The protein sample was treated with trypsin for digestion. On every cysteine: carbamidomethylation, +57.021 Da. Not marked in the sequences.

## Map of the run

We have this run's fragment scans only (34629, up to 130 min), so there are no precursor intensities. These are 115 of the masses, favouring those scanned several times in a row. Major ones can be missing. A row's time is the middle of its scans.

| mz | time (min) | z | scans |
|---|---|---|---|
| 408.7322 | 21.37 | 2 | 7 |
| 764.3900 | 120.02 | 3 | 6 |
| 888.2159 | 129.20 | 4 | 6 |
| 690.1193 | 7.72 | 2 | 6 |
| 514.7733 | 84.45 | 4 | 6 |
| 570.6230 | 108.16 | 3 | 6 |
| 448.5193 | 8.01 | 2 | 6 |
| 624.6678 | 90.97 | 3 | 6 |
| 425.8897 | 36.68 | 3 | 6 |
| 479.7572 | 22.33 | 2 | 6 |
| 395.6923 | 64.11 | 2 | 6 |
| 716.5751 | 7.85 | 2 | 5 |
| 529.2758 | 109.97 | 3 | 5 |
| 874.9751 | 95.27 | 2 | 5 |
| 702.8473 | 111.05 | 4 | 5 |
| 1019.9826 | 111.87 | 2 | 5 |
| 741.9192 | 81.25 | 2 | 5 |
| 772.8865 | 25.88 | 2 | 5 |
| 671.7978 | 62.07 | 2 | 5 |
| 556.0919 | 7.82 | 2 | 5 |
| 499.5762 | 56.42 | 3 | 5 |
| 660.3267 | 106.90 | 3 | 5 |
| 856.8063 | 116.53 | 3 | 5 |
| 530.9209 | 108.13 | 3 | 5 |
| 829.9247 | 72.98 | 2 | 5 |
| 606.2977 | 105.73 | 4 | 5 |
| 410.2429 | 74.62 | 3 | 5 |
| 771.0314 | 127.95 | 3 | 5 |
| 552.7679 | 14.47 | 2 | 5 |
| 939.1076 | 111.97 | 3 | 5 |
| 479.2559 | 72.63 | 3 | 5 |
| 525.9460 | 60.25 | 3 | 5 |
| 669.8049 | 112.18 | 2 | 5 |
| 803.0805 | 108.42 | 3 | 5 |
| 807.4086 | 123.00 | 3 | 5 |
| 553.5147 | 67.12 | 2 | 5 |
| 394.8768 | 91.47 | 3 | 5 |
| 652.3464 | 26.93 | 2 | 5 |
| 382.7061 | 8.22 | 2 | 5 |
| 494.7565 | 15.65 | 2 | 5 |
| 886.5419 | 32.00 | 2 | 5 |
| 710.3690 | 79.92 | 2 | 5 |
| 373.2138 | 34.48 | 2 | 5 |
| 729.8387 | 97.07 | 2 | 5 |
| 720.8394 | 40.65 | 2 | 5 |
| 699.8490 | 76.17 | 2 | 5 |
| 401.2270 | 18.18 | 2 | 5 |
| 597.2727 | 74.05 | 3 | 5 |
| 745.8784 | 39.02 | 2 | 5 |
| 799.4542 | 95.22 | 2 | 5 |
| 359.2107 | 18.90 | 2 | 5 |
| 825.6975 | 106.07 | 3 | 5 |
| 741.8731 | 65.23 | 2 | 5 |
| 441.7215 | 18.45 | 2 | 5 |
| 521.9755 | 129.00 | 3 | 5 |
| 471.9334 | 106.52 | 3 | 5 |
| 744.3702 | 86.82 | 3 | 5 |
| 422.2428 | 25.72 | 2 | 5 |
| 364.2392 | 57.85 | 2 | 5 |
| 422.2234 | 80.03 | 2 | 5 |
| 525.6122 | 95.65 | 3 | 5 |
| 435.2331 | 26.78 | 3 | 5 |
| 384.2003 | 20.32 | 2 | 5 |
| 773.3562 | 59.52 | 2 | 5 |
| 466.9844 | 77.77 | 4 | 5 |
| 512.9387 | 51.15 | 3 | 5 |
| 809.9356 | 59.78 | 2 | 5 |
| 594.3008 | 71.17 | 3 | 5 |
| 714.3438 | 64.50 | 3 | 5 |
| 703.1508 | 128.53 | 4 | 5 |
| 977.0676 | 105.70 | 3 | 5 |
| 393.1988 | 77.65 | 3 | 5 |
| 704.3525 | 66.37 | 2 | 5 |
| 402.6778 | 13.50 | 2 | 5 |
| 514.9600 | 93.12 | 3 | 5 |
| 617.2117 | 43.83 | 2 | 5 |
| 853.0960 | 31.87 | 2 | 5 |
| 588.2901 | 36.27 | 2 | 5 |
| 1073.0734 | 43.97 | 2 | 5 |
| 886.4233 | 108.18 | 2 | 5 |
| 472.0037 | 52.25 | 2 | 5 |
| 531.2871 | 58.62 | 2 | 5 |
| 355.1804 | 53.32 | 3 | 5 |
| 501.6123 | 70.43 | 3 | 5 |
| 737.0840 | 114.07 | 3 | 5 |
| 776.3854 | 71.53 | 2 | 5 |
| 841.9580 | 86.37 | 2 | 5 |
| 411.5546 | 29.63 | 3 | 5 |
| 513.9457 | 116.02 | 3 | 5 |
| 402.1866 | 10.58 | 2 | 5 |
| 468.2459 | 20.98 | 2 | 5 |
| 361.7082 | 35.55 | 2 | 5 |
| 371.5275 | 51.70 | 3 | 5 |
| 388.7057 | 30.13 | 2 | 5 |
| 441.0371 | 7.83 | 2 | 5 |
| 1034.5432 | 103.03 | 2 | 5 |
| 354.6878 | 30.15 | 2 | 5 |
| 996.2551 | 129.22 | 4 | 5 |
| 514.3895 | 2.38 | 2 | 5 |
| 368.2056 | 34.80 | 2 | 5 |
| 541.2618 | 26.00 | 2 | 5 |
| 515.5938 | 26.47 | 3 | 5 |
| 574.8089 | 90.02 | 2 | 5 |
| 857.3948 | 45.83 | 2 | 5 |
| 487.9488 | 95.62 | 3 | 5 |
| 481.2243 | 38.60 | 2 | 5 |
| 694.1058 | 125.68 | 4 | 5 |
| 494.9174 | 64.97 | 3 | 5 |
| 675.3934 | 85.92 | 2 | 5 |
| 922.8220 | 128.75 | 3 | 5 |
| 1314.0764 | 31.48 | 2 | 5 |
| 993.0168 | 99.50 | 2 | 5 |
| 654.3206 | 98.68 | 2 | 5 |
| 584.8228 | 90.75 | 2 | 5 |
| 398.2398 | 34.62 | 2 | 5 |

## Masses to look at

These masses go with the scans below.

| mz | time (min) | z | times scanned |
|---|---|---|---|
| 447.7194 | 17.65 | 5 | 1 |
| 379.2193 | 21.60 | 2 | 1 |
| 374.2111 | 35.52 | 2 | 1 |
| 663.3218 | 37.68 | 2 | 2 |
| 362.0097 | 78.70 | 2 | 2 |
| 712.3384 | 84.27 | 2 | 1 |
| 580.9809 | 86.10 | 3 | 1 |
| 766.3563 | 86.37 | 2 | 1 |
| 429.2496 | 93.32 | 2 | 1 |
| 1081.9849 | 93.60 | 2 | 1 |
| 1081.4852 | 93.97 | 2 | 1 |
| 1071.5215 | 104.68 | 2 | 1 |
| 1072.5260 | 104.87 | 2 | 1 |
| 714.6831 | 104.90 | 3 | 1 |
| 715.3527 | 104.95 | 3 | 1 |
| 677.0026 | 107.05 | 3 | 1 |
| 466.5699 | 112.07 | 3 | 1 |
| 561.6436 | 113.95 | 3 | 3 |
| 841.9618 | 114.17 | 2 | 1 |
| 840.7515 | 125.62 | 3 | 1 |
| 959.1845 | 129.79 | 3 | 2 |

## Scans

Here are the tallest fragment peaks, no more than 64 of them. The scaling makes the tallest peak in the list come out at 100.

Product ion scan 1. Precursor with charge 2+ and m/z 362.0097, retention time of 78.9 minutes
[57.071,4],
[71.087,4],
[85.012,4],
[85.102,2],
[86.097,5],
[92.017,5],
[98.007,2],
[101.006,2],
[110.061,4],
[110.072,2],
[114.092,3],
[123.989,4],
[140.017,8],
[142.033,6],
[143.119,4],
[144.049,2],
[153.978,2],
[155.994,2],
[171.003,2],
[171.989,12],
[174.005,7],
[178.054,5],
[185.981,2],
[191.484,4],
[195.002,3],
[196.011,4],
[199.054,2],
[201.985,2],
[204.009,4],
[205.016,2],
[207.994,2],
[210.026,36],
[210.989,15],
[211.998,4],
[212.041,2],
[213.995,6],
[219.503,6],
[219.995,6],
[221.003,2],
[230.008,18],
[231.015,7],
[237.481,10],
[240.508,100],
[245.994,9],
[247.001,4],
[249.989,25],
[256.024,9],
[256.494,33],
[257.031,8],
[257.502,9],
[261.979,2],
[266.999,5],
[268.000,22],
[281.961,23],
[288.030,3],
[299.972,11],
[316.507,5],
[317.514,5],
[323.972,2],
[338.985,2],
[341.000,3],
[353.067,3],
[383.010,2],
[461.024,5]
Candidates: unidentified

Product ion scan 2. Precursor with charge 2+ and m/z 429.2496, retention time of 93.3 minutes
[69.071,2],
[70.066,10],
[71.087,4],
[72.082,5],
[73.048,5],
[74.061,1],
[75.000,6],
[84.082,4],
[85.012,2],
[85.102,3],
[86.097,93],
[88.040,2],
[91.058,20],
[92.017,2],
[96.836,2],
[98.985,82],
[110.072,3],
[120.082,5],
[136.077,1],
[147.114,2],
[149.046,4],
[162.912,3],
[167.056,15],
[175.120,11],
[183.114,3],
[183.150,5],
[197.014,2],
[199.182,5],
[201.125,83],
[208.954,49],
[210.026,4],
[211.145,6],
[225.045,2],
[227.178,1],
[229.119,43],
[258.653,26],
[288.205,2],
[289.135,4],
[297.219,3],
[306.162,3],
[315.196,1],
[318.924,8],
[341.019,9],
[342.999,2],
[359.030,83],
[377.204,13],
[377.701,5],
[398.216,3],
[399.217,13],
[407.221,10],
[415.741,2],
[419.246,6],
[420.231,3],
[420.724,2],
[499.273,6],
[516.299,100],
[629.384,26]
Candidates:
- DIIPLMR [probable, 95%]
What each peak is:
[69.071,2] [?],
[70.066,10] [imm P],
[71.087,4] [?],
[72.082,5] [?],
[73.048,5] [?],
[74.061,1] [?],
[75.000,6] [?],
[84.082,4] [?],
[85.012,2] [?],
[85.102,3] [?],
[86.097,93] [imm L/I],
[88.040,2] [a(1)+],
[91.058,20] [?],
[92.017,2] [?],
[96.836,2] [?],
[98.985,82] [?],
[110.072,3] [?],
[120.082,5] [?],
[136.077,1] [?],
[147.114,2] [?],
[149.046,4] [?],
[162.912,3] [?],
[167.056,15] [?],
[175.120,11] [y(1)+],
[183.114,3] [?],
[183.150,5] [internal IP-CO],
[197.014,2] [?],
[199.182,5] [internal II-CO],
[201.125,83] [a(2)+],
[208.954,49] [?],
[210.026,4] [?],
[211.145,6] [internal IP],
[225.045,2] [?],
[227.178,1] [internal II],
[229.119,43] [b(2)+],
[258.653,26] [y(4)++],
[288.205,2] [?],
[289.135,4] [y(2)-NH3+],
[297.219,3] [?],
[306.162,3] [y(2)+],
[315.196,1] [y(5)++],
[318.924,8] [?],
[341.019,9] [?],
[342.999,2] [?],
[359.030,83] [?],
[377.204,13] [?],
[377.701,5] [?],
[398.216,3] [?],
[399.217,13] [?],
[407.221,10] [?],
[415.741,2] [?],
[419.246,6] [y(3)+],
[420.231,3] [?],
[420.724,2] [?],
[499.273,6] [y(4)-NH3+],
[516.299,100] [y(4)+],
[629.384,26] [y(5)+]

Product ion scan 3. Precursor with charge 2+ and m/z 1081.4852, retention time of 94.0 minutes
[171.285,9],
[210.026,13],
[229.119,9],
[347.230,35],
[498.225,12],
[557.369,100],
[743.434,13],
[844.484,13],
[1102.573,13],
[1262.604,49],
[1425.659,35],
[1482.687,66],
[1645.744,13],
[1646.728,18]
Candidates:
- IDEGTYGYCEETGEPISLK picked at isotope +1 [secure, 99%]
What each peak is:
[171.285,9] [?],
[210.026,13] [?],
[229.119,9] [b(2)+],
[347.230,35] [y(3)+],
[498.225,12] [b(5)-H2O+],
[557.369,100] [y(5)+],
[743.434,13] [y(7)+],
[844.484,13] [y(8)+],
[1102.573,13] [y(10)+],
[1262.604,49] [y(11)+],
[1425.659,35] [y(12)+],
[1482.687,66] [y(13)+],
[1645.744,13] [y(14)+],
[1646.728,18] [?]

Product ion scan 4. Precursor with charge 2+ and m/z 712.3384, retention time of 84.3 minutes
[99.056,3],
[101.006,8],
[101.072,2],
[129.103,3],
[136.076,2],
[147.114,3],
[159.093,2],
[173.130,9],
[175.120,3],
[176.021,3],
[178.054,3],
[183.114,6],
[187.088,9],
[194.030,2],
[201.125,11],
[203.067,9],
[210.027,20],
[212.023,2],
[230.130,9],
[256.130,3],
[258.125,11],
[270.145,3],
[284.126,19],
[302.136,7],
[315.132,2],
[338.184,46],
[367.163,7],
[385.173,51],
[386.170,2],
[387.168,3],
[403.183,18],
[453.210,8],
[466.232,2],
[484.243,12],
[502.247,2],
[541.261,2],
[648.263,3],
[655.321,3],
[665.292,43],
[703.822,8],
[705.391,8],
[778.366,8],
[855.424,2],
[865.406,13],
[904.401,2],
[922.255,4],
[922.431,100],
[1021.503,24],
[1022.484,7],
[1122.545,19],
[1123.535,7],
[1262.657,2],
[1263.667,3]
Candidates:
- DSVTVGSIPDDYR [secure, 99%]
What each peak is:
[99.056,3] [?],
[101.006,8] [?],
[101.072,2] [?],
[129.103,3] [?],
[136.076,2] [imm Y],
[147.114,3] [?],
[159.093,2] [?],
[173.130,9] [internal VT-CO],
[175.120,3] [y(1)+],
[176.021,3] [?],
[178.054,3] [?],
[183.114,6] [internal VT-H2O],
[187.088,9] [?],
[194.030,2] [?],
[201.125,11] [internal VT],
[203.067,9] [b(2)+],
[210.027,20] [?],
[212.023,2] [?],
[230.130,9] [?],
[256.130,3] [?],
[258.125,11] [?],
[270.145,3] [?],
[284.126,19] [b(3)-H2O+],
[302.136,7] [b(3)+],
[315.132,2] [?],
[338.184,46] [y(2)+],
[367.163,7] [?],
[385.173,51] [b(4)-H2O+],
[386.170,2] [?],
[387.168,3] [?],
[403.183,18] [b(4)+],
[453.210,8] [y(3)+],
[466.232,2] [?],
[484.243,12] [b(5)-H2O+],
[502.247,2] [b(5)+],
[541.261,2] [b(6)-H2O+],
[648.263,3] [y(5)-NH3+],
[655.321,3] [?],
[665.292,43] [y(5)+],
[703.822,8] [precursor-NH3++],
[705.391,8] [?],
[778.366,8] [y(6)+],
[855.424,2] [?],
[865.406,13] [y(7)+],
[904.401,2] [?],
[922.255,4] [?],
[922.431,100] [y(8)+],
[1021.503,24] [y(9)+],
[1022.484,7] [?],
[1122.545,19] [y(10)+],
[1123.535,7] [?],
[1262.657,2] [?],
[1263.667,3] [?]

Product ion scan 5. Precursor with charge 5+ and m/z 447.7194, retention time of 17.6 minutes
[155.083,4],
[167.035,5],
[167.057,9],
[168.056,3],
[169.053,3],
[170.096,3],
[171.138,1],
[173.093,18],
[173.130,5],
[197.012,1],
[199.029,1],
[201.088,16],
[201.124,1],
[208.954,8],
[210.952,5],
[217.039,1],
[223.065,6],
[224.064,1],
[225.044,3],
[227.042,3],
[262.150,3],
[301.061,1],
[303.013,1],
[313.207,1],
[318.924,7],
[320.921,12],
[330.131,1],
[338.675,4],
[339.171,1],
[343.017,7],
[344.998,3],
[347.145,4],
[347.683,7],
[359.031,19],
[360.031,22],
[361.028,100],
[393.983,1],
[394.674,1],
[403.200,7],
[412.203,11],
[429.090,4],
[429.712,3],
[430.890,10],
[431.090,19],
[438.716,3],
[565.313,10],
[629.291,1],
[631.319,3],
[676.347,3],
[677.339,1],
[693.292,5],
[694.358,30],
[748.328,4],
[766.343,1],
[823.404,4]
Candidates: none found

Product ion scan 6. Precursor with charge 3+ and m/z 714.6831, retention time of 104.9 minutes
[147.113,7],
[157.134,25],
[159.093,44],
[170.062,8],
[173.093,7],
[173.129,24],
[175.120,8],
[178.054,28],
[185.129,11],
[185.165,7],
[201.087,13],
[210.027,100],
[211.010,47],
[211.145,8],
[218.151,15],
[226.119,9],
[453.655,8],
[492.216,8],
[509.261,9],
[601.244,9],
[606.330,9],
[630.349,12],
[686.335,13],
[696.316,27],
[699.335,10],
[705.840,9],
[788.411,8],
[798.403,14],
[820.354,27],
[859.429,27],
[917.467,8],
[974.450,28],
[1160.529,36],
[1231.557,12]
Candidates:
- ALAEGGAEVLAWDDNPESVAK [secure, 99%]
What each peak is:
[147.113,7] [y(1)+],
[157.134,25] [a(2)+],
[159.093,44] [imm W],
[170.062,8] [?],
[173.093,7] [?],
[173.129,24] [?],
[175.120,8] [?],
[178.054,28] [?],
[185.129,11] [b(2)+],
[185.165,7] [?],
[201.087,13] [?],
[210.027,100] [?],
[211.010,47] [?],
[211.145,8] [?],
[218.151,15] [y(2)+],
[226.119,9] [?],
[453.655,8] [?],
[492.216,8] [?],
[509.261,9] [?],
[601.244,9] [?],
[606.330,9] [?],
[630.349,12] [y(6)+],
[686.335,13] [?],
[696.316,27] [?],
[699.335,10] [b(8)+],
[705.840,9] [?],
[788.411,8] [?],
[798.403,14] [b(9)+],
[820.354,27] [?],
[859.429,27] [?],
[917.467,8] [?],
[974.450,28] [y(9)+],
[1160.529,36] [y(10)+],
[1231.557,12] [y(11)+]

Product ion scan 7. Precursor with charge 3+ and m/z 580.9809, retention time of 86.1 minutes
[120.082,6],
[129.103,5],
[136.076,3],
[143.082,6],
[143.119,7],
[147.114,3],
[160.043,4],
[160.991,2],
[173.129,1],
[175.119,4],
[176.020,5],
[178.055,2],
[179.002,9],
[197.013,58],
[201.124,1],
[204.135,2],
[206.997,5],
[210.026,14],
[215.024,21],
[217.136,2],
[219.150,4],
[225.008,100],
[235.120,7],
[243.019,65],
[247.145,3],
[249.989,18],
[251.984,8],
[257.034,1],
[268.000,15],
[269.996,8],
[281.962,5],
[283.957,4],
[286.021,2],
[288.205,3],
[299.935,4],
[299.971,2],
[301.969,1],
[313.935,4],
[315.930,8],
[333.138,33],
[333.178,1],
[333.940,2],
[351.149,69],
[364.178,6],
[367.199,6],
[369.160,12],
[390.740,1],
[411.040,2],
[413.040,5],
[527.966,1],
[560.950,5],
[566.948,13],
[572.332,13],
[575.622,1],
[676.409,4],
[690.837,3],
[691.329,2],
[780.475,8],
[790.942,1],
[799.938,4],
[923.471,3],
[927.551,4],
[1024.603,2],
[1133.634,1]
Candidates:
- AAGGITHTLDGAPLVYGK [uncertain, 60%]
What each peak is:
[120.082,6] [?],
[129.103,5] [y(1)-H2O+],
[136.076,3] [imm Y],
[143.082,6] [b(2)+],
[143.119,7] [?],
[147.114,3] [y(1)+],
[160.043,4] [?],
[160.991,2] [?],
[173.129,1] [?],
[175.119,4] [?],
[176.020,5] [?],
[178.055,2] [?],
[179.002,9] [?],
[197.013,58] [?],
[201.124,1] [?],
[204.135,2] [y(2)+],
[206.997,5] [?],
[210.026,14] [?],
[215.024,21] [?],
[217.136,2] [?],
[219.150,4] [?],
[225.008,100] [?],
[235.120,7] [?],
[243.019,65] [?],
[247.145,3] [?],
[249.989,18] [?],
[251.984,8] [?],
[257.034,1] [?],
[268.000,15] [?],
[269.996,8] [?],
[281.962,5] [?],
[283.957,4] [?],
[286.021,2] [?],
[288.205,3] [?],
[299.935,4] [?],
[299.971,2] [?],
[301.969,1] [?],
[313.935,4] [?],
[315.930,8] [?],
[333.138,33] [?],
[333.178,1] [?],
[333.940,2] [?],
[351.149,69] [?],
[364.178,6] [?],
[367.199,6] [y(3)+],
[369.160,12] [?],
[390.740,1] [?],
[411.040,2] [?],
[413.040,5] [?],
[527.966,1] [?],
[560.950,5] [?],
[566.948,13] [?],
[572.332,13] [?],
[575.622,1] [?],
[676.409,4] [y(6)+],
[690.837,3] [?],
[691.329,2] [?],
[780.475,8] [?],
[790.942,1] [y(16)-H2O++],
[799.938,4] [y(16)++],
[923.471,3] [?],
[927.551,4] [?],
[1024.603,2] [?],
[1133.634,1] [y(11)+]

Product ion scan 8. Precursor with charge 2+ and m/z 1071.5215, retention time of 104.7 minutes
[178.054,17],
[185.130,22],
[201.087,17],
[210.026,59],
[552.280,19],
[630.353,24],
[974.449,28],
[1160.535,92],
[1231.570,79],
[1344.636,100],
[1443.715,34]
The same neutral mass as scan 6, in a different charge state and at about the same time. The peaks in common include that scan's b(2)+, y(6)+, y(9)+, y(10)+ and y(11)+.
Candidates:
- ALAEGGAEVLAWDDNPESVAK [probable, 90%]
What each peak is:
[178.054,17] [?],
[185.130,22] [b(2)+],
[201.087,17] [internal AE],
[210.026,59] [?],
[552.280,19] [b(7)-H2O+],
[630.353,24] [y(6)+],
[974.449,28] [y(9)+],
[1160.535,92] [y(10)+],
[1231.570,79] [y(11)+],
[1344.636,100] [y(12)+],
[1443.715,34] [y(13)+]

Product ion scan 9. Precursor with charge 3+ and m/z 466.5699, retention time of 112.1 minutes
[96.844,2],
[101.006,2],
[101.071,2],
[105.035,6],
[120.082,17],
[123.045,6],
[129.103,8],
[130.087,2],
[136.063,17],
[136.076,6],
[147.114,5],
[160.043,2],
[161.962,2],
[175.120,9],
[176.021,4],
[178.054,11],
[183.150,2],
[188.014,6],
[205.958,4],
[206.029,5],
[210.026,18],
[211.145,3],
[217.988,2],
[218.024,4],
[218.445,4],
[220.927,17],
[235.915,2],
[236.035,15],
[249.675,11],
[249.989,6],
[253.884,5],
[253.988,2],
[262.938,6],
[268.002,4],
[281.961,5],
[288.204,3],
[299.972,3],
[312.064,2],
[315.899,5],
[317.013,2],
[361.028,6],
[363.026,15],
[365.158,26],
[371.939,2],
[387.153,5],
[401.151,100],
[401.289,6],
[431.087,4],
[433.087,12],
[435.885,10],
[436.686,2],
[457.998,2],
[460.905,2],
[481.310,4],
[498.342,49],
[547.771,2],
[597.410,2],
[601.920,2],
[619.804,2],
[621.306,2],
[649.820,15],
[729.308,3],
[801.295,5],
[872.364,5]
Candidates:
- VGFVGGMDVPLIR and a calcium ion in place of two protons (+37.947 Da), position not fixed by the fragments [probable, 90%]
What each peak is:
[96.844,2] [?],
[101.006,2] [?],
[101.071,2] [?],
[105.035,6] [?],
[120.082,17] [imm F],
[123.045,6] [?],
[129.103,8] [a(2)+],
[130.087,2] [?],
[136.063,17] [?],
[136.076,6] [?],
[147.114,5] [?],
[160.043,2] [?],
[161.962,2] [?],
[175.120,9] [y(1)+],
[176.021,4] [?],
[178.054,11] [?],
[183.150,2] [?],
[188.014,6] [?],
[205.958,4] [?],
[206.029,5] [?],
[210.026,18] [?],
[211.145,3] [?],
[217.988,2] [?],
[218.024,4] [?],
[218.445,4] [?],
[220.927,17] [?],
[235.915,2] [?],
[236.035,15] [?],
[249.675,11] [y(4)++],
[249.989,6] [?],
[253.884,5] [?],
[253.988,2] [?],
[262.938,6] [?],
[268.002,4] [?],
[281.961,5] [?],
[288.204,3] [y(2)+],
[299.972,3] [?],
[312.064,2] [?],
[315.899,5] [?],
[317.013,2] [?],
[361.028,6] [?],
[363.026,15] [?],
[365.158,26] [?],
[371.939,2] [?],
[387.153,5] [?],
[401.151,100] [?],
[401.289,6] [y(3)+],
[431.087,4] [?],
[433.087,12] [?],
[435.885,10] [?],
[436.686,2] [?],
[457.998,2] [?],
[460.905,2] [?],
[481.310,4] [y(4)-NH3+],
[498.342,49] [y(4)+],
[547.771,2] [y(10)++],
[597.410,2] [y(5)+],
[601.920,2] [?],
[619.804,2] [?],
[621.306,2] [y(11)++],
[649.820,15] [y(12)++],
[729.308,3] [?],
[801.295,5] [b(8)+],
[872.364,5] [?]

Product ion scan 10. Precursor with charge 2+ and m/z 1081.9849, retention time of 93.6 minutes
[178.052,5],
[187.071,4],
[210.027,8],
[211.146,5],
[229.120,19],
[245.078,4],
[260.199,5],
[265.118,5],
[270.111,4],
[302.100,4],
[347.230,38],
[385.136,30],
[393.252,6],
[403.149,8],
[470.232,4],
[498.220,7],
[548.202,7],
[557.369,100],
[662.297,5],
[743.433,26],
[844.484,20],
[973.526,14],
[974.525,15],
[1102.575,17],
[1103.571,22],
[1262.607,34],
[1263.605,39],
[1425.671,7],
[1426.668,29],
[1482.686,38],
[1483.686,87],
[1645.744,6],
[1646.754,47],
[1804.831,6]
Candidates:
- IDEGTYGYCEETGEPISLK picked at isotope +2 [secure, 99%]
What each peak is:
[178.052,5] [?],
[187.071,4] [internal EG],
[210.027,8] [?],
[211.146,5] [internal PI],
[229.120,19] [b(2)+],
[245.078,4] [internal DE],
[260.199,5] [y(2)+],
[265.118,5] [internal TY],
[270.111,4] [?],
[302.100,4] [internal DEG],
[347.230,38] [y(3)+],
[385.136,30] [?],
[393.252,6] [?],
[403.149,8] [internal DEGT],
[470.232,4] [?],
[498.220,7] [b(5)-H2O+],
[548.202,7] [?],
[557.369,100] [y(5)+],
[662.297,5] [?],
[743.433,26] [y(7)+],
[844.484,20] [y(8)+],
[973.526,14] [y(9)+],
[974.525,15] [y(9)+ isotope],
[1102.575,17] [y(10)+],
[1103.571,22] [y(10)+ isotope],
[1262.607,34] [y(11)+],
[1263.605,39] [y(11)+ isotope],
[1425.671,7] [y(12)+],
[1426.668,29] [y(12)+ isotope],
[1482.686,38] [y(13)+],
[1483.686,87] [y(13)+ isotope],
[1645.744,6] [y(14)+],
[1646.754,47] [y(14)+ isotope],
[1804.831,6] [?]

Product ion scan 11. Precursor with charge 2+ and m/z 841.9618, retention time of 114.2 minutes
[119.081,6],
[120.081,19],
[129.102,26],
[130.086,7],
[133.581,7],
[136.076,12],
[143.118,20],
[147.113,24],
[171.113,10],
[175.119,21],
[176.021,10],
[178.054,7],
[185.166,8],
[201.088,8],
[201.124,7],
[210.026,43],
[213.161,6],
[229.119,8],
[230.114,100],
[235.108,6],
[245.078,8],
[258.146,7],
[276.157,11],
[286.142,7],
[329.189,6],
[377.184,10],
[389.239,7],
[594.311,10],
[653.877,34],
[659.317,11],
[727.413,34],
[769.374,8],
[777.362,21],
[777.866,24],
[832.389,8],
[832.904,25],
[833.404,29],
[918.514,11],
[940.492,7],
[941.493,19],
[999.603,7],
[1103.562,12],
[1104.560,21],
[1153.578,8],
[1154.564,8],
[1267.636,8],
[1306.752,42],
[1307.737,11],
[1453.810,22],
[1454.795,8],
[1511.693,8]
Candidates:
- TQFPTQHLVELIEK [probable, 90%]
What each peak is:
[119.081,6] [?],
[120.081,19] [imm F],
[129.102,26] [y(1)-H2O+],
[130.086,7] [y(1)-NH3+],
[133.581,7] [?],
[136.076,12] [?],
[143.118,20] [?],
[147.113,24] [y(1)+],
[171.113,10] [?],
[175.119,21] [?],
[176.021,10] [?],
[178.054,7] [?],
[185.166,8] [?],
[201.088,8] [?],
[201.124,7] [?],
[210.026,43] [?],
[213.161,6] [?],
[229.119,8] [?],
[230.114,100] [b(2)+],
[235.108,6] [?],
[245.078,8] [?],
[258.146,7] [y(2)-H2O+],
[276.157,11] [y(2)+],
[286.142,7] [?],
[329.189,6] [?],
[377.184,10] [b(3)+],
[389.239,7] [y(3)+],
[594.311,10] [?],
[653.877,34] [y(11)++],
[659.317,11] [?],
[727.413,34] [y(12)++],
[769.374,8] [?],
[777.362,21] [?],
[777.866,24] [?],
[832.389,8] [?],
[832.904,25] [?],
[833.404,29] [?],
[918.514,11] [?],
[940.492,7] [?],
[941.493,19] [?],
[999.603,7] [?],
[1103.562,12] [?],
[1104.560,21] [?],
[1153.578,8] [?],
[1154.564,8] [?],
[1267.636,8] [?],
[1306.752,42] [y(11)+],
[1307.737,11] [?],
[1453.810,22] [y(12)+],
[1454.795,8] [?],
[1511.693,8] [?]

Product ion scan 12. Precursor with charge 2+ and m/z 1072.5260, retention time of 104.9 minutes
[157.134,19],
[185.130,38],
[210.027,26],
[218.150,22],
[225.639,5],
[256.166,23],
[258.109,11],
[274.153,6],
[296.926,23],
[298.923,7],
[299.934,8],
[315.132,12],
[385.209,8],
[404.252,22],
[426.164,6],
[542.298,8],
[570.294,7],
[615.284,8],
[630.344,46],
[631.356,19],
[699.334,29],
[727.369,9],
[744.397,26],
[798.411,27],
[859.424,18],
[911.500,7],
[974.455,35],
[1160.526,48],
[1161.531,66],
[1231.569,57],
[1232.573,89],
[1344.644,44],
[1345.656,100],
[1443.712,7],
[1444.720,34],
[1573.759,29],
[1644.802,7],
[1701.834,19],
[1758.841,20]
Candidates:
- ALAEGGAEVLAWDDNPESVAK picked at isotope +2 [secure, 99%]
What each peak is:
[157.134,19] [a(2)+],
[185.130,38] [b(2)+],
[210.027,26] [?],
[218.150,22] [y(2)+],
[225.639,5] [?],
[256.166,23] [b(3)+],
[258.109,11] [internal AEG],
[274.153,6] [?],
[296.926,23] [?],
[298.923,7] [?],
[299.934,8] [?],
[315.132,12] [internal AEGG],
[385.209,8] [b(4)+],
[404.252,22] [y(4)+],
[426.164,6] [?],
[542.298,8] [a(7)+],
[570.294,7] [b(7)+],
[615.284,8] [?],
[630.344,46] [y(6)+],
[631.356,19] [?],
[699.334,29] [b(8)+],
[727.369,9] [y(7)-NH3+],
[744.397,26] [y(7)+],
[798.411,27] [b(9)+],
[859.424,18] [y(8)+],
[911.500,7] [b(10)+],
[974.455,35] [y(9)+],
[1160.526,48] [y(10)+],
[1161.531,66] [y(10)+ isotope],
[1231.569,57] [y(11)+],
[1232.573,89] [y(11)+ isotope],
[1344.644,44] [y(12)+],
[1345.656,100] [y(12)+ isotope],
[1443.712,7] [y(13)+],
[1444.720,34] [y(13)+ isotope],
[1573.759,29] [?],
[1644.802,7] [?],
[1701.834,19] [?],
[1758.841,20] [?]

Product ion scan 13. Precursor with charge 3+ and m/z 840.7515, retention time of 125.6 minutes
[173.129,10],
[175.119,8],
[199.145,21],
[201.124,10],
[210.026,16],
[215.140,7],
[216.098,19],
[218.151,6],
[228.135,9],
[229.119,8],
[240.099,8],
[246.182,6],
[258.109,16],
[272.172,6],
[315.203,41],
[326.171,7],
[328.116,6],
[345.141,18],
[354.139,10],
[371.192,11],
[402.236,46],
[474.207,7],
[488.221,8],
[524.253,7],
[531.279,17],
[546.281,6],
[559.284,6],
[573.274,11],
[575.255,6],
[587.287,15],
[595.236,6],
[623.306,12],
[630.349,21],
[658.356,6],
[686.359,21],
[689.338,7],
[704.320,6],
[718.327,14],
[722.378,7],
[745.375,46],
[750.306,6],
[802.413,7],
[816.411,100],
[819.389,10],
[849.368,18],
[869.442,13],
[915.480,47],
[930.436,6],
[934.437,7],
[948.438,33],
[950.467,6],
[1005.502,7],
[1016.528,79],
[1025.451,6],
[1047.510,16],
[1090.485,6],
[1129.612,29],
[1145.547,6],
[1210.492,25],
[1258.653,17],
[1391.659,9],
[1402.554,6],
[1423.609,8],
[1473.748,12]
Candidates:
- VVGDMALMMVSQELTVADVESPAK [secure, 99%]
What each peak is:
[173.129,10] [?],
[175.119,8] [?],
[199.145,21] [b(2)+],
[201.124,10] [y(2)-NH3+],
[210.026,16] [?],
[215.140,7] [internal LT],
[216.098,19] [internal SQ],
[218.151,6] [y(2)+],
[228.135,9] [?],
[229.119,8] [internal VE],
[240.099,8] [internal QE-H2O],
[246.182,6] [?],
[258.109,16] [internal QE],
[272.172,6] [?],
[315.203,41] [y(3)+],
[326.171,7] [?],
[328.116,6] [?],
[345.141,18] [internal SQE],
[354.139,10] [?],
[371.192,11] [b(4)+],
[402.236,46] [y(4)+],
[474.207,7] [?],
[488.221,8] [?],
[524.253,7] [?],
[531.279,17] [y(5)+],
[546.281,6] [?],
[559.284,6] [?],
[573.274,11] [b(6)+],
[575.255,6] [?],
[587.287,15] [?],
[595.236,6] [?],
[623.306,12] [?],
[630.349,21] [y(6)+],
[658.356,6] [?],
[686.359,21] [b(7)+],
[689.338,7] [?],
[704.320,6] [?],
[718.327,14] [?],
[722.378,7] [?],
[745.375,46] [y(7)+],
[750.306,6] [?],
[802.413,7] [?],
[816.411,100] [y(8)+],
[819.389,10] [?],
[849.368,18] [?],
[869.442,13] [?],
[915.480,47] [y(9)+],
[930.436,6] [b(9)-H2O+],
[934.437,7] [?],
[948.438,33] [b(9)+],
[950.467,6] [?],
[1005.502,7] [?],
[1016.528,79] [y(10)+],
[1025.451,6] [?],
[1047.510,16] [b(10)+],
[1090.485,6] [?],
[1129.612,29] [y(11)+],
[1145.547,6] [?],
[1210.492,25] [?],
[1258.653,17] [y(12)+],
[1391.659,9] [?],
[1402.554,6] [?],
[1423.609,8] [?],
[1473.748,12] [y(14)+]

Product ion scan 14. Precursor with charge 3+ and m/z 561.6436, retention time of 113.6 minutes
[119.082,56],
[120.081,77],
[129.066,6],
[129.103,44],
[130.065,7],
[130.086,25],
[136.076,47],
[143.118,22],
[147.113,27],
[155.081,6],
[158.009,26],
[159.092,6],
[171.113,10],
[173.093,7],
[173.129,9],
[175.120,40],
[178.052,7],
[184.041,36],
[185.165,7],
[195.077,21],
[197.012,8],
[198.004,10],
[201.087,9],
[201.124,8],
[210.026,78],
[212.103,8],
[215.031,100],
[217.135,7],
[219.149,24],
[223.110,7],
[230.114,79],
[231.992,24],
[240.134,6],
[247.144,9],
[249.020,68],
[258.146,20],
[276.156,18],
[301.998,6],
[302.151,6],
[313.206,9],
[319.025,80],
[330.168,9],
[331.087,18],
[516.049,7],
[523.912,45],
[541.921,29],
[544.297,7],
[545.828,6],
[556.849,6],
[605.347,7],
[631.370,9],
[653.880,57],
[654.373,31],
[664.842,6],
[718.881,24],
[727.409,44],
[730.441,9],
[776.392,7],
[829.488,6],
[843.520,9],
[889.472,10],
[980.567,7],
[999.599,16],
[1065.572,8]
The same neutral mass as scan 11, in a different charge state. Recurring here: that scan's b(2)+, y(1)+, y(2)+, y(11)++ and y(12)++.
Candidates:
- TQFPTQHLVELIEK [secure, 99%]
What each peak is:
[119.082,56] [?],
[120.081,77] [imm F],
[129.066,6] [?],
[129.103,44] [y(1)-H2O+],
[130.065,7] [?],
[130.086,25] [y(1)-NH3+],
[136.076,47] [?],
[143.118,22] [?],
[147.113,27] [y(1)+],
[155.081,6] [?],
[158.009,26] [?],
[159.092,6] [?],
[171.113,10] [?],
[173.093,7] [?],
[173.129,9] [?],
[175.120,40] [?],
[178.052,7] [?],
[184.041,36] [?],
[185.165,7] [?],
[195.077,21] [?],
[197.012,8] [?],
[198.004,10] [?],
[201.087,9] [?],
[201.124,8] [?],
[210.026,78] [?],
[212.103,8] [b(2)-H2O+],
[215.031,100] [?],
[217.135,7] [?],
[219.149,24] [?],
[223.110,7] [?],
[230.114,79] [b(2)+],
[231.992,24] [?],
[240.134,6] [?],
[247.144,9] [?],
[249.020,68] [?],
[258.146,20] [y(2)-H2O+],
[276.156,18] [y(2)+],
[301.998,6] [?],
[302.151,6] [?],
[313.206,9] [?],
[319.025,80] [?],
[330.168,9] [?],
[331.087,18] [?],
[516.049,7] [?],
[523.912,45] [?],
[541.921,29] [?],
[544.297,7] [?],
[545.828,6] [?],
[556.849,6] [?],
[605.347,7] [y(10)++],
[631.370,9] [y(5)+],
[653.880,57] [y(11)++],
[654.373,31] [?],
[664.842,6] [?],
[718.881,24] [?],
[727.409,44] [y(12)++],
[730.441,9] [y(6)+],
[776.392,7] [?],
[829.488,6] [?],
[843.520,9] [y(7)+],
[889.472,10] [?],
[980.567,7] [?],
[999.599,16] [?],
[1065.572,8] [?]

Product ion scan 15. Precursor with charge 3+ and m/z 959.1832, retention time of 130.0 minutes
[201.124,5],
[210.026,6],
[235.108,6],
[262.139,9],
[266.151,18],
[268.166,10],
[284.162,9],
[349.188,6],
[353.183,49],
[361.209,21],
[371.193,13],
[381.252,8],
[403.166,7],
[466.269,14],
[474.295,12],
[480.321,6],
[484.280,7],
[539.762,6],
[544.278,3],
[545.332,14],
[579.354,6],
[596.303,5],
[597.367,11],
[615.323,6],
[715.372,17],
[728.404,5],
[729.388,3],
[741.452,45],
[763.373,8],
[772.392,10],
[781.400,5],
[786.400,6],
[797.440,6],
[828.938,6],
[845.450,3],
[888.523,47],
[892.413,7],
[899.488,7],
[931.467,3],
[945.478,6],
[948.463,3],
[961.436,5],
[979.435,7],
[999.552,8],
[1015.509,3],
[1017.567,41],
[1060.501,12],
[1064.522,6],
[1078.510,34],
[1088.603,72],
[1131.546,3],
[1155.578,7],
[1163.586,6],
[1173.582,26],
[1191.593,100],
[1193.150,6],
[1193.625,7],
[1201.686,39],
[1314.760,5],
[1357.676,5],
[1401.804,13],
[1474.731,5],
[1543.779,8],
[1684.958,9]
Candidates:
- EYGADKVESVIPSVSLLAEFPVAIVDK [secure, 99%]
What each peak is:
[201.124,5] [internal SL],
[210.026,6] [?],
[235.108,6] [?],
[262.139,9] [y(2)+],
[266.151,18] [internal PSV-H2O],
[268.166,10] [internal PVA],
[284.162,9] [internal PSV],
[349.188,6] [?],
[353.183,49] [?],
[361.209,21] [y(3)+],
[371.193,13] [internal PSVS],
[381.252,8] [internal PVAI],
[403.166,7] [b(4)-H2O+],
[466.269,14] [?],
[474.295,12] [y(4)+],
[480.321,6] [internal PVAIV],
[484.280,7] [internal PSVSL],
[539.762,6] [b(10)++],
[544.278,3] [?],
[545.332,14] [y(5)+],
[579.354,6] [?],
[596.303,5] [b(11)++],
[597.367,11] [internal PSVSLL],
[615.323,6] [?],
[715.372,17] [?],
[728.404,5] [?],
[729.388,3] [?],
[741.452,45] [y(7)+],
[763.373,8] [b(7)+],
[772.392,10] [b(15)-H2O++],
[781.400,5] [b(15)++],
[786.400,6] [?],
[797.440,6] [?],
[828.938,6] [b(16)-H2O++],
[845.450,3] [?],
[888.523,47] [y(8)+],
[892.413,7] [b(8)+],
[899.488,7] [?],
[931.467,3] [?],
[945.478,6] [?],
[948.463,3] [?],
[961.436,5] [b(9)-H2O+],
[979.435,7] [b(9)+],
[999.552,8] [y(9)-H2O+],
[1015.509,3] [?],
[1017.567,41] [y(9)+],
[1060.501,12] [b(10)-H2O+],
[1064.522,6] [?],
[1078.510,34] [b(10)+],
[1088.603,72] [y(10)+],
[1131.546,3] [?],
[1155.578,7] [?],
[1163.586,6] [?],
[1173.582,26] [b(11)-H2O+],
[1191.593,100] [b(11)+],
[1193.150,6] [?],
[1193.625,7] [?],
[1201.686,39] [y(11)+],
[1314.760,5] [y(12)+],
[1357.676,5] [b(13)-H2O+],
[1401.804,13] [y(13)+],
[1474.731,5] [?],
[1543.779,8] [b(15)-H2O+],
[1684.958,9] [y(16)+]

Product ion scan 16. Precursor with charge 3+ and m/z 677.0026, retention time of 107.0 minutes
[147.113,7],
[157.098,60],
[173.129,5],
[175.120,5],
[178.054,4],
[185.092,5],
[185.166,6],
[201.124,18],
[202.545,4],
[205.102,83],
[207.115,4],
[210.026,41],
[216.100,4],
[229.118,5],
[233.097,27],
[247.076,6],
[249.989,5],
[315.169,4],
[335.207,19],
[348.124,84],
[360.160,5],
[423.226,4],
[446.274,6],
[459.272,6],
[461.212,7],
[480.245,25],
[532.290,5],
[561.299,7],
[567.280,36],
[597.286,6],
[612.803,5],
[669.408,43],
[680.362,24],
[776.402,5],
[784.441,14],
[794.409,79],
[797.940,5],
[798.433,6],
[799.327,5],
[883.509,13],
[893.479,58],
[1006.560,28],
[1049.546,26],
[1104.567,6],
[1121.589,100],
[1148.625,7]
Candidates: no peptide assigned

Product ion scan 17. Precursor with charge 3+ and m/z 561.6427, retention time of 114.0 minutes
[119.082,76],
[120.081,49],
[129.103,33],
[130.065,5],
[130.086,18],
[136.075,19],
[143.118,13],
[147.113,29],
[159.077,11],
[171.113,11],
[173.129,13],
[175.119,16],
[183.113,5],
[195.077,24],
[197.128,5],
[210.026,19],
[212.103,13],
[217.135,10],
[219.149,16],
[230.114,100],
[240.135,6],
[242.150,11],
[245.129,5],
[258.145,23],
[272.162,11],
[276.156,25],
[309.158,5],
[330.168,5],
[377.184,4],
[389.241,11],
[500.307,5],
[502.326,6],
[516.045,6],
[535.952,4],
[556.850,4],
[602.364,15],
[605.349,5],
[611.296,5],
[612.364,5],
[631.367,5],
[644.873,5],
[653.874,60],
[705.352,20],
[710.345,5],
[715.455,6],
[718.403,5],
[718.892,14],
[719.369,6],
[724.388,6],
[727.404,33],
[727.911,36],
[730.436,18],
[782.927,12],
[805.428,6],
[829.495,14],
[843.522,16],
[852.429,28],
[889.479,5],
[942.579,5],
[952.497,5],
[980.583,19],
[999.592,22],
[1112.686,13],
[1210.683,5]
The same precursor as scan 14 and at about the same time. Shared peaks include that scan's y(1)+, y(2)+, y(5)+, y(6)+, y(7)+, y(10)++, y(11)++ and y(12)++.
Candidates:
- TQFPTQHLVELIEK [secure, 99%]
What each peak is:
[119.082,76] [?],
[120.081,49] [imm F],
[129.103,33] [y(1)-H2O+],
[130.065,5] [?],
[130.086,18] [y(1)-NH3+],
[136.075,19] [?],
[143.118,13] [?],
[147.113,29] [y(1)+],
[159.077,11] [?],
[171.113,11] [?],
[173.129,13] [?],
[175.119,16] [?],
[183.113,5] [?],
[195.077,24] [?],
[197.128,5] [?],
[210.026,19] [?],
[212.103,13] [b(2)-H2O+],
[217.135,10] [internal FP-CO],
[219.149,16] [?],
[230.114,100] [b(2)+],
[240.135,6] [?],
[242.150,11] [?],
[245.129,5] [internal FP],
[258.145,23] [y(2)-H2O+],
[272.162,11] [?],
[276.156,25] [y(2)+],
[309.158,5] [?],
[330.168,5] [?],
[377.184,4] [b(3)+],
[389.241,11] [y(3)+],
[500.307,5] [?],
[502.326,6] [y(4)+],
[516.045,6] [?],
[535.952,4] [?],
[556.850,4] [?],
[602.364,15] [?],
[605.349,5] [y(10)++],
[611.296,5] [?],
[612.364,5] [?],
[631.367,5] [y(5)+],
[644.873,5] [y(11)-H2O++],
[653.874,60] [y(11)++],
[705.352,20] [?],
[710.345,5] [?],
[715.455,6] [?],
[718.403,5] [y(12)-H2O++],
[718.892,14] [y(12)-NH3++],
[719.369,6] [?],
[724.388,6] [?],
[727.404,33] [y(12)++],
[727.911,36] [y(12)++ isotope],
[730.436,18] [y(6)+],
[782.927,12] [y(13)-NH3++],
[805.428,6] [?],
[829.495,14] [?],
[843.522,16] [y(7)+],
[852.429,28] [?],
[889.479,5] [?],
[942.579,5] [?],
[952.497,5] [?],
[980.583,19] [y(8)+],
[999.592,22] [?],
[1112.686,13] [?],
[1210.683,5] [?]

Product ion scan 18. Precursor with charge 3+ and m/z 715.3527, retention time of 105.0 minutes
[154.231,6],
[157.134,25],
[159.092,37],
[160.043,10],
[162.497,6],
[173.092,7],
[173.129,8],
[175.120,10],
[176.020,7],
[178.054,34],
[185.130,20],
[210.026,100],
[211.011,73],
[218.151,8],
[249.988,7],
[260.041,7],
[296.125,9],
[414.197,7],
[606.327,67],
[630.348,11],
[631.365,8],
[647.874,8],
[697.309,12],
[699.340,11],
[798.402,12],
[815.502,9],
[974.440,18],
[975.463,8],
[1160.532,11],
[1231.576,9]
Candidates:
- ALAEGGAEVLAWDDNPESVAK picked at isotope +2 [probable, 90%]
What each peak is:
[154.231,6] [?],
[157.134,25] [a(2)+],
[159.092,37] [imm W],
[160.043,10] [?],
[162.497,6] [?],
[173.092,7] [?],
[173.129,8] [?],
[175.120,10] [?],
[176.020,7] [?],
[178.054,34] [?],
[185.130,20] [b(2)+],
[210.026,100] [?],
[211.011,73] [?],
[218.151,8] [y(2)+],
[249.988,7] [?],
[260.041,7] [?],
[296.125,9] [?],
[414.197,7] [?],
[606.327,67] [?],
[630.348,11] [y(6)+],
[631.365,8] [?],
[647.874,8] [?],
[697.309,12] [?],
[699.340,11] [b(8)+],
[798.402,12] [b(9)+],
[815.502,9] [?],
[974.440,18] [y(9)+],
[975.463,8] [?],
[1160.532,11] [y(10)+],
[1231.576,9] [y(11)+]

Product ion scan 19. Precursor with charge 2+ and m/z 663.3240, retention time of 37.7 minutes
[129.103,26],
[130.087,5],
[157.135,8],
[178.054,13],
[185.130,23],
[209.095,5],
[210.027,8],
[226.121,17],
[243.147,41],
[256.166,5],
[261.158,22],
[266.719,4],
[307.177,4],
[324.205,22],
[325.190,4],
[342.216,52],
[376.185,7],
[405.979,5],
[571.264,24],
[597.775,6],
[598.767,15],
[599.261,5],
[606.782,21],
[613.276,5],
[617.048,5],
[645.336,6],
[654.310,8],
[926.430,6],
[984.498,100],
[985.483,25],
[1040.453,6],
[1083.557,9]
Candidates: none found

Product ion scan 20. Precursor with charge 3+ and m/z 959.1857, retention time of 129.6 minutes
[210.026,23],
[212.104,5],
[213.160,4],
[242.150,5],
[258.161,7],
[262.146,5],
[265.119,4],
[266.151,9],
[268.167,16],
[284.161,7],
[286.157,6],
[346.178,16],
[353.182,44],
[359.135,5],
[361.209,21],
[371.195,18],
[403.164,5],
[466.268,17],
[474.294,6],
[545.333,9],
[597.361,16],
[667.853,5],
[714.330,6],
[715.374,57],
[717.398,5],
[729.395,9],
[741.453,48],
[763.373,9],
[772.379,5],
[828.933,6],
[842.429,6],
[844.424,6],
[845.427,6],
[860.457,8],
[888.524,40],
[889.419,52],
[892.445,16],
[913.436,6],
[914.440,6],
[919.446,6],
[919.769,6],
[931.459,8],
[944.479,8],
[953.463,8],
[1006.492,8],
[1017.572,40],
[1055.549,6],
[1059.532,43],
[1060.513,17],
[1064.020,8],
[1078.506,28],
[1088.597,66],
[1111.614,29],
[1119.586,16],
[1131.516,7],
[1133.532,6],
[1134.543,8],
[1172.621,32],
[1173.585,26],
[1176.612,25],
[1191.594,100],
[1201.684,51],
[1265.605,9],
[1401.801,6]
The same precursor as scan 15 and at about the same time. Shared peaks include that scan's y(4)+, y(5)+, y(7)+, y(8)+, y(9)+, y(10)+, y(11)+ and y(13)+.
Candidates:
- EYGADKVESVIPSVSLLAEFPVAIVDK [probable, 90%]
What each peak is:
[210.026,23] [?],
[212.104,5] [?],
[213.160,4] [internal VI],
[242.150,5] [?],
[258.161,7] [?],
[262.146,5] [?],
[265.119,4] [a(2)+],
[266.151,9] [internal PSV-H2O],
[268.167,16] [internal PVA],
[284.161,7] [internal PSV],
[286.157,6] [?],
[346.178,16] [?],
[353.182,44] [?],
[359.135,5] [?],
[361.209,21] [y(3)+],
[371.195,18] [internal PSVS],
[403.164,5] [b(4)-H2O+],
[466.268,17] [?],
[474.294,6] [y(4)+],
[545.333,9] [y(5)+],
[597.361,16] [internal PSVSLL],
[667.853,5] [?],
[714.330,6] [?],
[715.374,57] [?],
[717.398,5] [?],
[729.395,9] [?],
[741.453,48] [y(7)+],
[763.373,9] [b(7)+],
[772.379,5] [b(15)-H2O++],
[828.933,6] [b(16)-H2O++],
[842.429,6] [?],
[844.424,6] [?],
[845.427,6] [?],
[860.457,8] [?],
[888.524,40] [y(8)+],
[889.419,52] [?],
[892.445,16] [?],
[913.436,6] [?],
[914.440,6] [?],
[919.446,6] [?],
[919.769,6] [?],
[931.459,8] [?],
[944.479,8] [?],
[953.463,8] [?],
[1006.492,8] [?],
[1017.572,40] [y(9)+],
[1055.549,6] [?],
[1059.532,43] [b(20)-NH3++],
[1060.513,17] [b(10)-H2O+],
[1064.020,8] [?],
[1078.506,28] [b(10)+],
[1088.597,66] [y(10)+],
[1111.614,29] [?],
[1119.586,16] [?],
[1131.516,7] [?],
[1133.532,6] [?],
[1134.543,8] [?],
[1172.621,32] [?],
[1173.585,26] [b(11)-H2O+],
[1176.612,25] [?],
[1191.594,100] [b(11)+],
[1201.684,51] [y(11)+],
[1265.605,9] [?],
[1401.801,6] [y(13)+]

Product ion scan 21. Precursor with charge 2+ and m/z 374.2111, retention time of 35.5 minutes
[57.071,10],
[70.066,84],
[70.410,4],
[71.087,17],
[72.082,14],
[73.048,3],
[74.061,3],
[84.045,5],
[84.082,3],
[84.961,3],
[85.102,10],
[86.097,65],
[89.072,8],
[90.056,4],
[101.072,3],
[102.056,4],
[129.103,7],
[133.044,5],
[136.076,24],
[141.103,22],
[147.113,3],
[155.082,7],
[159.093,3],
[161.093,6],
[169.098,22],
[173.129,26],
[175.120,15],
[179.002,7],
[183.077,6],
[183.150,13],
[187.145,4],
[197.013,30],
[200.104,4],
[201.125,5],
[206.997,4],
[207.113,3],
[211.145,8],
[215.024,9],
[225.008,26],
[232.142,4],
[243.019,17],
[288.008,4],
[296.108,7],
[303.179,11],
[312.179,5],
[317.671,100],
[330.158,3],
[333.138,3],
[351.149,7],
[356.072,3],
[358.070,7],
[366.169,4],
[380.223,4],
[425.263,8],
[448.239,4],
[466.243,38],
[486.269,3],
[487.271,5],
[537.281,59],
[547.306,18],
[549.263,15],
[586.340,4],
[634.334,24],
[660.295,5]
Candidates:
- LPAYAGR [secure, 99%]
What each peak is:
[57.071,10] [?],
[70.066,84] [imm P],
[70.410,4] [?],
[71.087,17] [?],
[72.082,14] [?],
[73.048,3] [?],
[74.061,3] [?],
[84.045,5] [?],
[84.082,3] [?],
[84.961,3] [?],
[85.102,10] [?],
[86.097,65] [imm L/I],
[89.072,8] [?],
[90.056,4] [?],
[101.072,3] [?],
[102.056,4] [?],
[129.103,7] [?],
[133.044,5] [?],
[136.076,24] [imm Y],
[141.103,22] [internal PA-CO],
[147.113,3] [?],
[155.082,7] [?],
[159.093,3] [?],
[161.093,6] [?],
[169.098,22] [internal PA],
[173.129,26] [?],
[175.120,15] [y(1)+],
[179.002,7] [?],
[183.077,6] [?],
[183.150,13] [a(2)+],
[187.145,4] [?],
[197.013,30] [?],
[200.104,4] [?],
[201.125,5] [?],
[206.997,4] [?],
[207.113,3] [?],
[211.145,8] [b(2)+],
[215.024,9] [?],
[225.008,26] [?],
[232.142,4] [y(2)+],
[243.019,17] [?],
[288.008,4] [?],
[296.108,7] [?],
[303.179,11] [y(3)+],
[312.179,5] [?],
[317.671,100] [y(6)++],
[330.158,3] [?],
[333.138,3] [?],
[351.149,7] [?],
[356.072,3] [?],
[358.070,7] [?],
[366.169,4] [?],
[380.223,4] [?],
[425.263,8] [?],
[448.239,4] [?],
[466.243,38] [y(4)+],
[486.269,3] [?],
[487.271,5] [?],
[537.281,59] [y(5)+],
[547.306,18] [?],
[549.263,15] [?],
[586.340,4] [?],
[634.334,24] [y(6)+],
[660.295,5] [?]

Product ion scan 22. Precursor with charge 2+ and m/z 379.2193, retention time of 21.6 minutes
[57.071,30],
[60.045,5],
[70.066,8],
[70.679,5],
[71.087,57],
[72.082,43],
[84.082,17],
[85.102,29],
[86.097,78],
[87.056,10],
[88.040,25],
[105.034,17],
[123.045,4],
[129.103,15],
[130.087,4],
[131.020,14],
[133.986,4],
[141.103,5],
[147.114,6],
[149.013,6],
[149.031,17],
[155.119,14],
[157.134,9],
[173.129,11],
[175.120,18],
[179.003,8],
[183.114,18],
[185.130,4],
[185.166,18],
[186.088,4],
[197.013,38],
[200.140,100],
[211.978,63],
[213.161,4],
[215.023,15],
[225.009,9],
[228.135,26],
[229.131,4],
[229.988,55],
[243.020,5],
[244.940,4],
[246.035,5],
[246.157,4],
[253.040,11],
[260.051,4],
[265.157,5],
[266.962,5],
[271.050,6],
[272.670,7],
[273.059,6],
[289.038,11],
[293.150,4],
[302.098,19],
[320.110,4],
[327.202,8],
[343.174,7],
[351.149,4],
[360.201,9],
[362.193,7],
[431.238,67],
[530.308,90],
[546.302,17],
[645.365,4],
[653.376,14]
Candidates:
- NLVANAR [secure, 99%]
What each peak is:
[57.071,30] [?],
[60.045,5] [?],
[70.066,8] [?],
[70.679,5] [?],
[71.087,57] [?],
[72.082,43] [imm V],
[84.082,17] [?],
[85.102,29] [?],
[86.097,78] [imm L/I],
[87.056,10] [a(1)+],
[88.040,25] [?],
[105.034,17] [?],
[123.045,4] [?],
[129.103,15] [?],
[130.087,4] [?],
[131.020,14] [?],
[133.986,4] [?],
[141.103,5] [?],
[147.114,6] [?],
[149.013,6] [?],
[149.031,17] [?],
[155.119,14] [?],
[157.134,9] [?],
[173.129,11] [?],
[175.120,18] [y(1)+],
[179.003,8] [?],
[183.114,18] [?],
[185.130,4] [?],
[185.166,18] [internal LV-CO],
[186.088,4] [internal AN],
[197.013,38] [?],
[200.140,100] [a(2)+],
[211.978,63] [?],
[213.161,4] [internal LV],
[215.023,15] [?],
[225.009,9] [?],
[228.135,26] [b(2)+],
[229.131,4] [y(2)-NH3+],
[229.988,55] [?],
[243.020,5] [?],
[244.940,4] [?],
[246.035,5] [?],
[246.157,4] [y(2)+],
[253.040,11] [?],
[260.051,4] [?],
[265.157,5] [?],
[266.962,5] [?],
[271.050,6] [?],
[272.670,7] [?],
[273.059,6] [?],
[289.038,11] [?],
[293.150,4] [?],
[302.098,19] [?],
[320.110,4] [?],
[327.202,8] [b(3)+],
[343.174,7] [y(3)-NH3+],
[351.149,4] [?],
[360.201,9] [y(3)+],
[362.193,7] [?],
[431.238,67] [y(4)+],
[530.308,90] [y(5)+],
[546.302,17] [?],
[645.365,4] [?],
[653.376,14] [?]

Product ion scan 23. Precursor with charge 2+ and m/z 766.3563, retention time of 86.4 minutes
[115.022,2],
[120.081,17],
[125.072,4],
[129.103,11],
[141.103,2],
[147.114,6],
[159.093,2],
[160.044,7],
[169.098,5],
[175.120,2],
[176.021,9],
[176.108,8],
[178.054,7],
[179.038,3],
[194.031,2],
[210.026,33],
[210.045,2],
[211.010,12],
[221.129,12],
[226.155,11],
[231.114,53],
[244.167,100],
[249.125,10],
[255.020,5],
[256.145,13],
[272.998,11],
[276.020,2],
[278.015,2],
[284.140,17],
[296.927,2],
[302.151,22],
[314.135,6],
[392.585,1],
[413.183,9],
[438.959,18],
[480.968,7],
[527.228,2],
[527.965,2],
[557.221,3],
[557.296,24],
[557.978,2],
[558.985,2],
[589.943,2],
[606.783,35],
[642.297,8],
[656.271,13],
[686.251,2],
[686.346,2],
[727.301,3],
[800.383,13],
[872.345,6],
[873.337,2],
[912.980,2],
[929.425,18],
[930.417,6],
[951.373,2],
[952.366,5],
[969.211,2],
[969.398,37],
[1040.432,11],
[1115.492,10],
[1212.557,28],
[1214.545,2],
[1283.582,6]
Candidates:
- FTAPWENEPTDPK [secure, 99%]
What each peak is:
[115.022,2] [?],
[120.081,17] [imm F],
[125.072,4] [?],
[129.103,11] [y(1)-H2O+],
[141.103,2] [internal AP-CO],
[147.114,6] [y(1)+],
[159.093,2] [imm W],
[160.044,7] [?],
[169.098,5] [internal AP],
[175.120,2] [?],
[176.021,9] [?],
[176.108,8] [?],
[178.054,7] [?],
[179.038,3] [?],
[194.031,2] [?],
[210.026,33] [?],
[210.045,2] [?],
[211.010,12] [?],
[221.129,12] [a(2)+],
[226.155,11] [y(2)-H2O+],
[231.114,53] [b(2)-H2O+],
[244.167,100] [y(2)+],
[249.125,10] [b(2)+],
[255.020,5] [?],
[256.145,13] [internal PW-CO],
[272.998,11] [?],
[276.020,2] [?],
[278.015,2] [?],
[284.140,17] [internal PW],
[296.927,2] [?],
[302.151,22] [b(3)-H2O+],
[314.135,6] [internal PTD],
[392.585,1] [?],
[413.183,9] [internal PWE],
[438.959,18] [?],
[480.968,7] [?],
[527.228,2] [internal PWEN],
[527.965,2] [?],
[557.221,3] [?],
[557.296,24] [y(5)+],
[557.978,2] [?],
[558.985,2] [?],
[589.943,2] [?],
[606.783,35] [y(10)++],
[642.297,8] [y(11)++],
[656.271,13] [internal PWENE],
[686.251,2] [?],
[686.346,2] [y(6)+],
[727.301,3] [?],
[800.383,13] [y(7)+],
[872.345,6] [?],
[873.337,2] [?],
[912.980,2] [?],
[929.425,18] [y(8)+],
[930.417,6] [?],
[951.373,2] [?],
[952.366,5] [?],
[969.211,2] [?],
[969.398,37] [?],
[1040.432,11] [?],
[1115.492,10] [?],
[1212.557,28] [y(10)+],
[1214.545,2] [?],
[1283.582,6] [?]

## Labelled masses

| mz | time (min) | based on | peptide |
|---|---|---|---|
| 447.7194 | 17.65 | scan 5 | no label |
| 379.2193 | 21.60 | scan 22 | NLVANAR |
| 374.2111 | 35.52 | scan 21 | LPAYAGR |
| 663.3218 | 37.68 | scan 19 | no label |
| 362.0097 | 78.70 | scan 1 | no label |
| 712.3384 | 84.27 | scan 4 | DSVTVGSIPDDYR |
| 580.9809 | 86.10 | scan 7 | AAGGITHTLDGAPLVYGK (uncertain) |
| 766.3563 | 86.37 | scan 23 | FTAPWENEPTDPK |
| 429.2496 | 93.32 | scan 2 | DIIPLMR |
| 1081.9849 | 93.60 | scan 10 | IDEGTYGYCEETGEPISLK picked at isotope +2 |
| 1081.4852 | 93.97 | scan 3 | IDEGTYGYCEETGEPISLK picked at isotope +1 |
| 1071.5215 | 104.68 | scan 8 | ALAEGGAEVLAWDDNPESVAK |
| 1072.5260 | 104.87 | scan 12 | ALAEGGAEVLAWDDNPESVAK picked at isotope +2 |
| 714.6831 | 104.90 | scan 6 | ALAEGGAEVLAWDDNPESVAK |
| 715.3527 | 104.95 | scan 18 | ALAEGGAEVLAWDDNPESVAK picked at isotope +2 |
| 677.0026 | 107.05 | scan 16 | no label |
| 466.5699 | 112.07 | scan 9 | VGFVGGMDVPLIR with a calcium ion in place of two protons (+37.947 Da); the site is not settled |
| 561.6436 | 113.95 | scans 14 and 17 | TQFPTQHLVELIEK |
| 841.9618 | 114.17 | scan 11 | TQFPTQHLVELIEK |
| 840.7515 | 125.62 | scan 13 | VVGDMALMMVSQELTVADVESPAK |
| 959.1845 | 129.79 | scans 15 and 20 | EYGADKVESVIPSVSLLAEFPVAIVDK |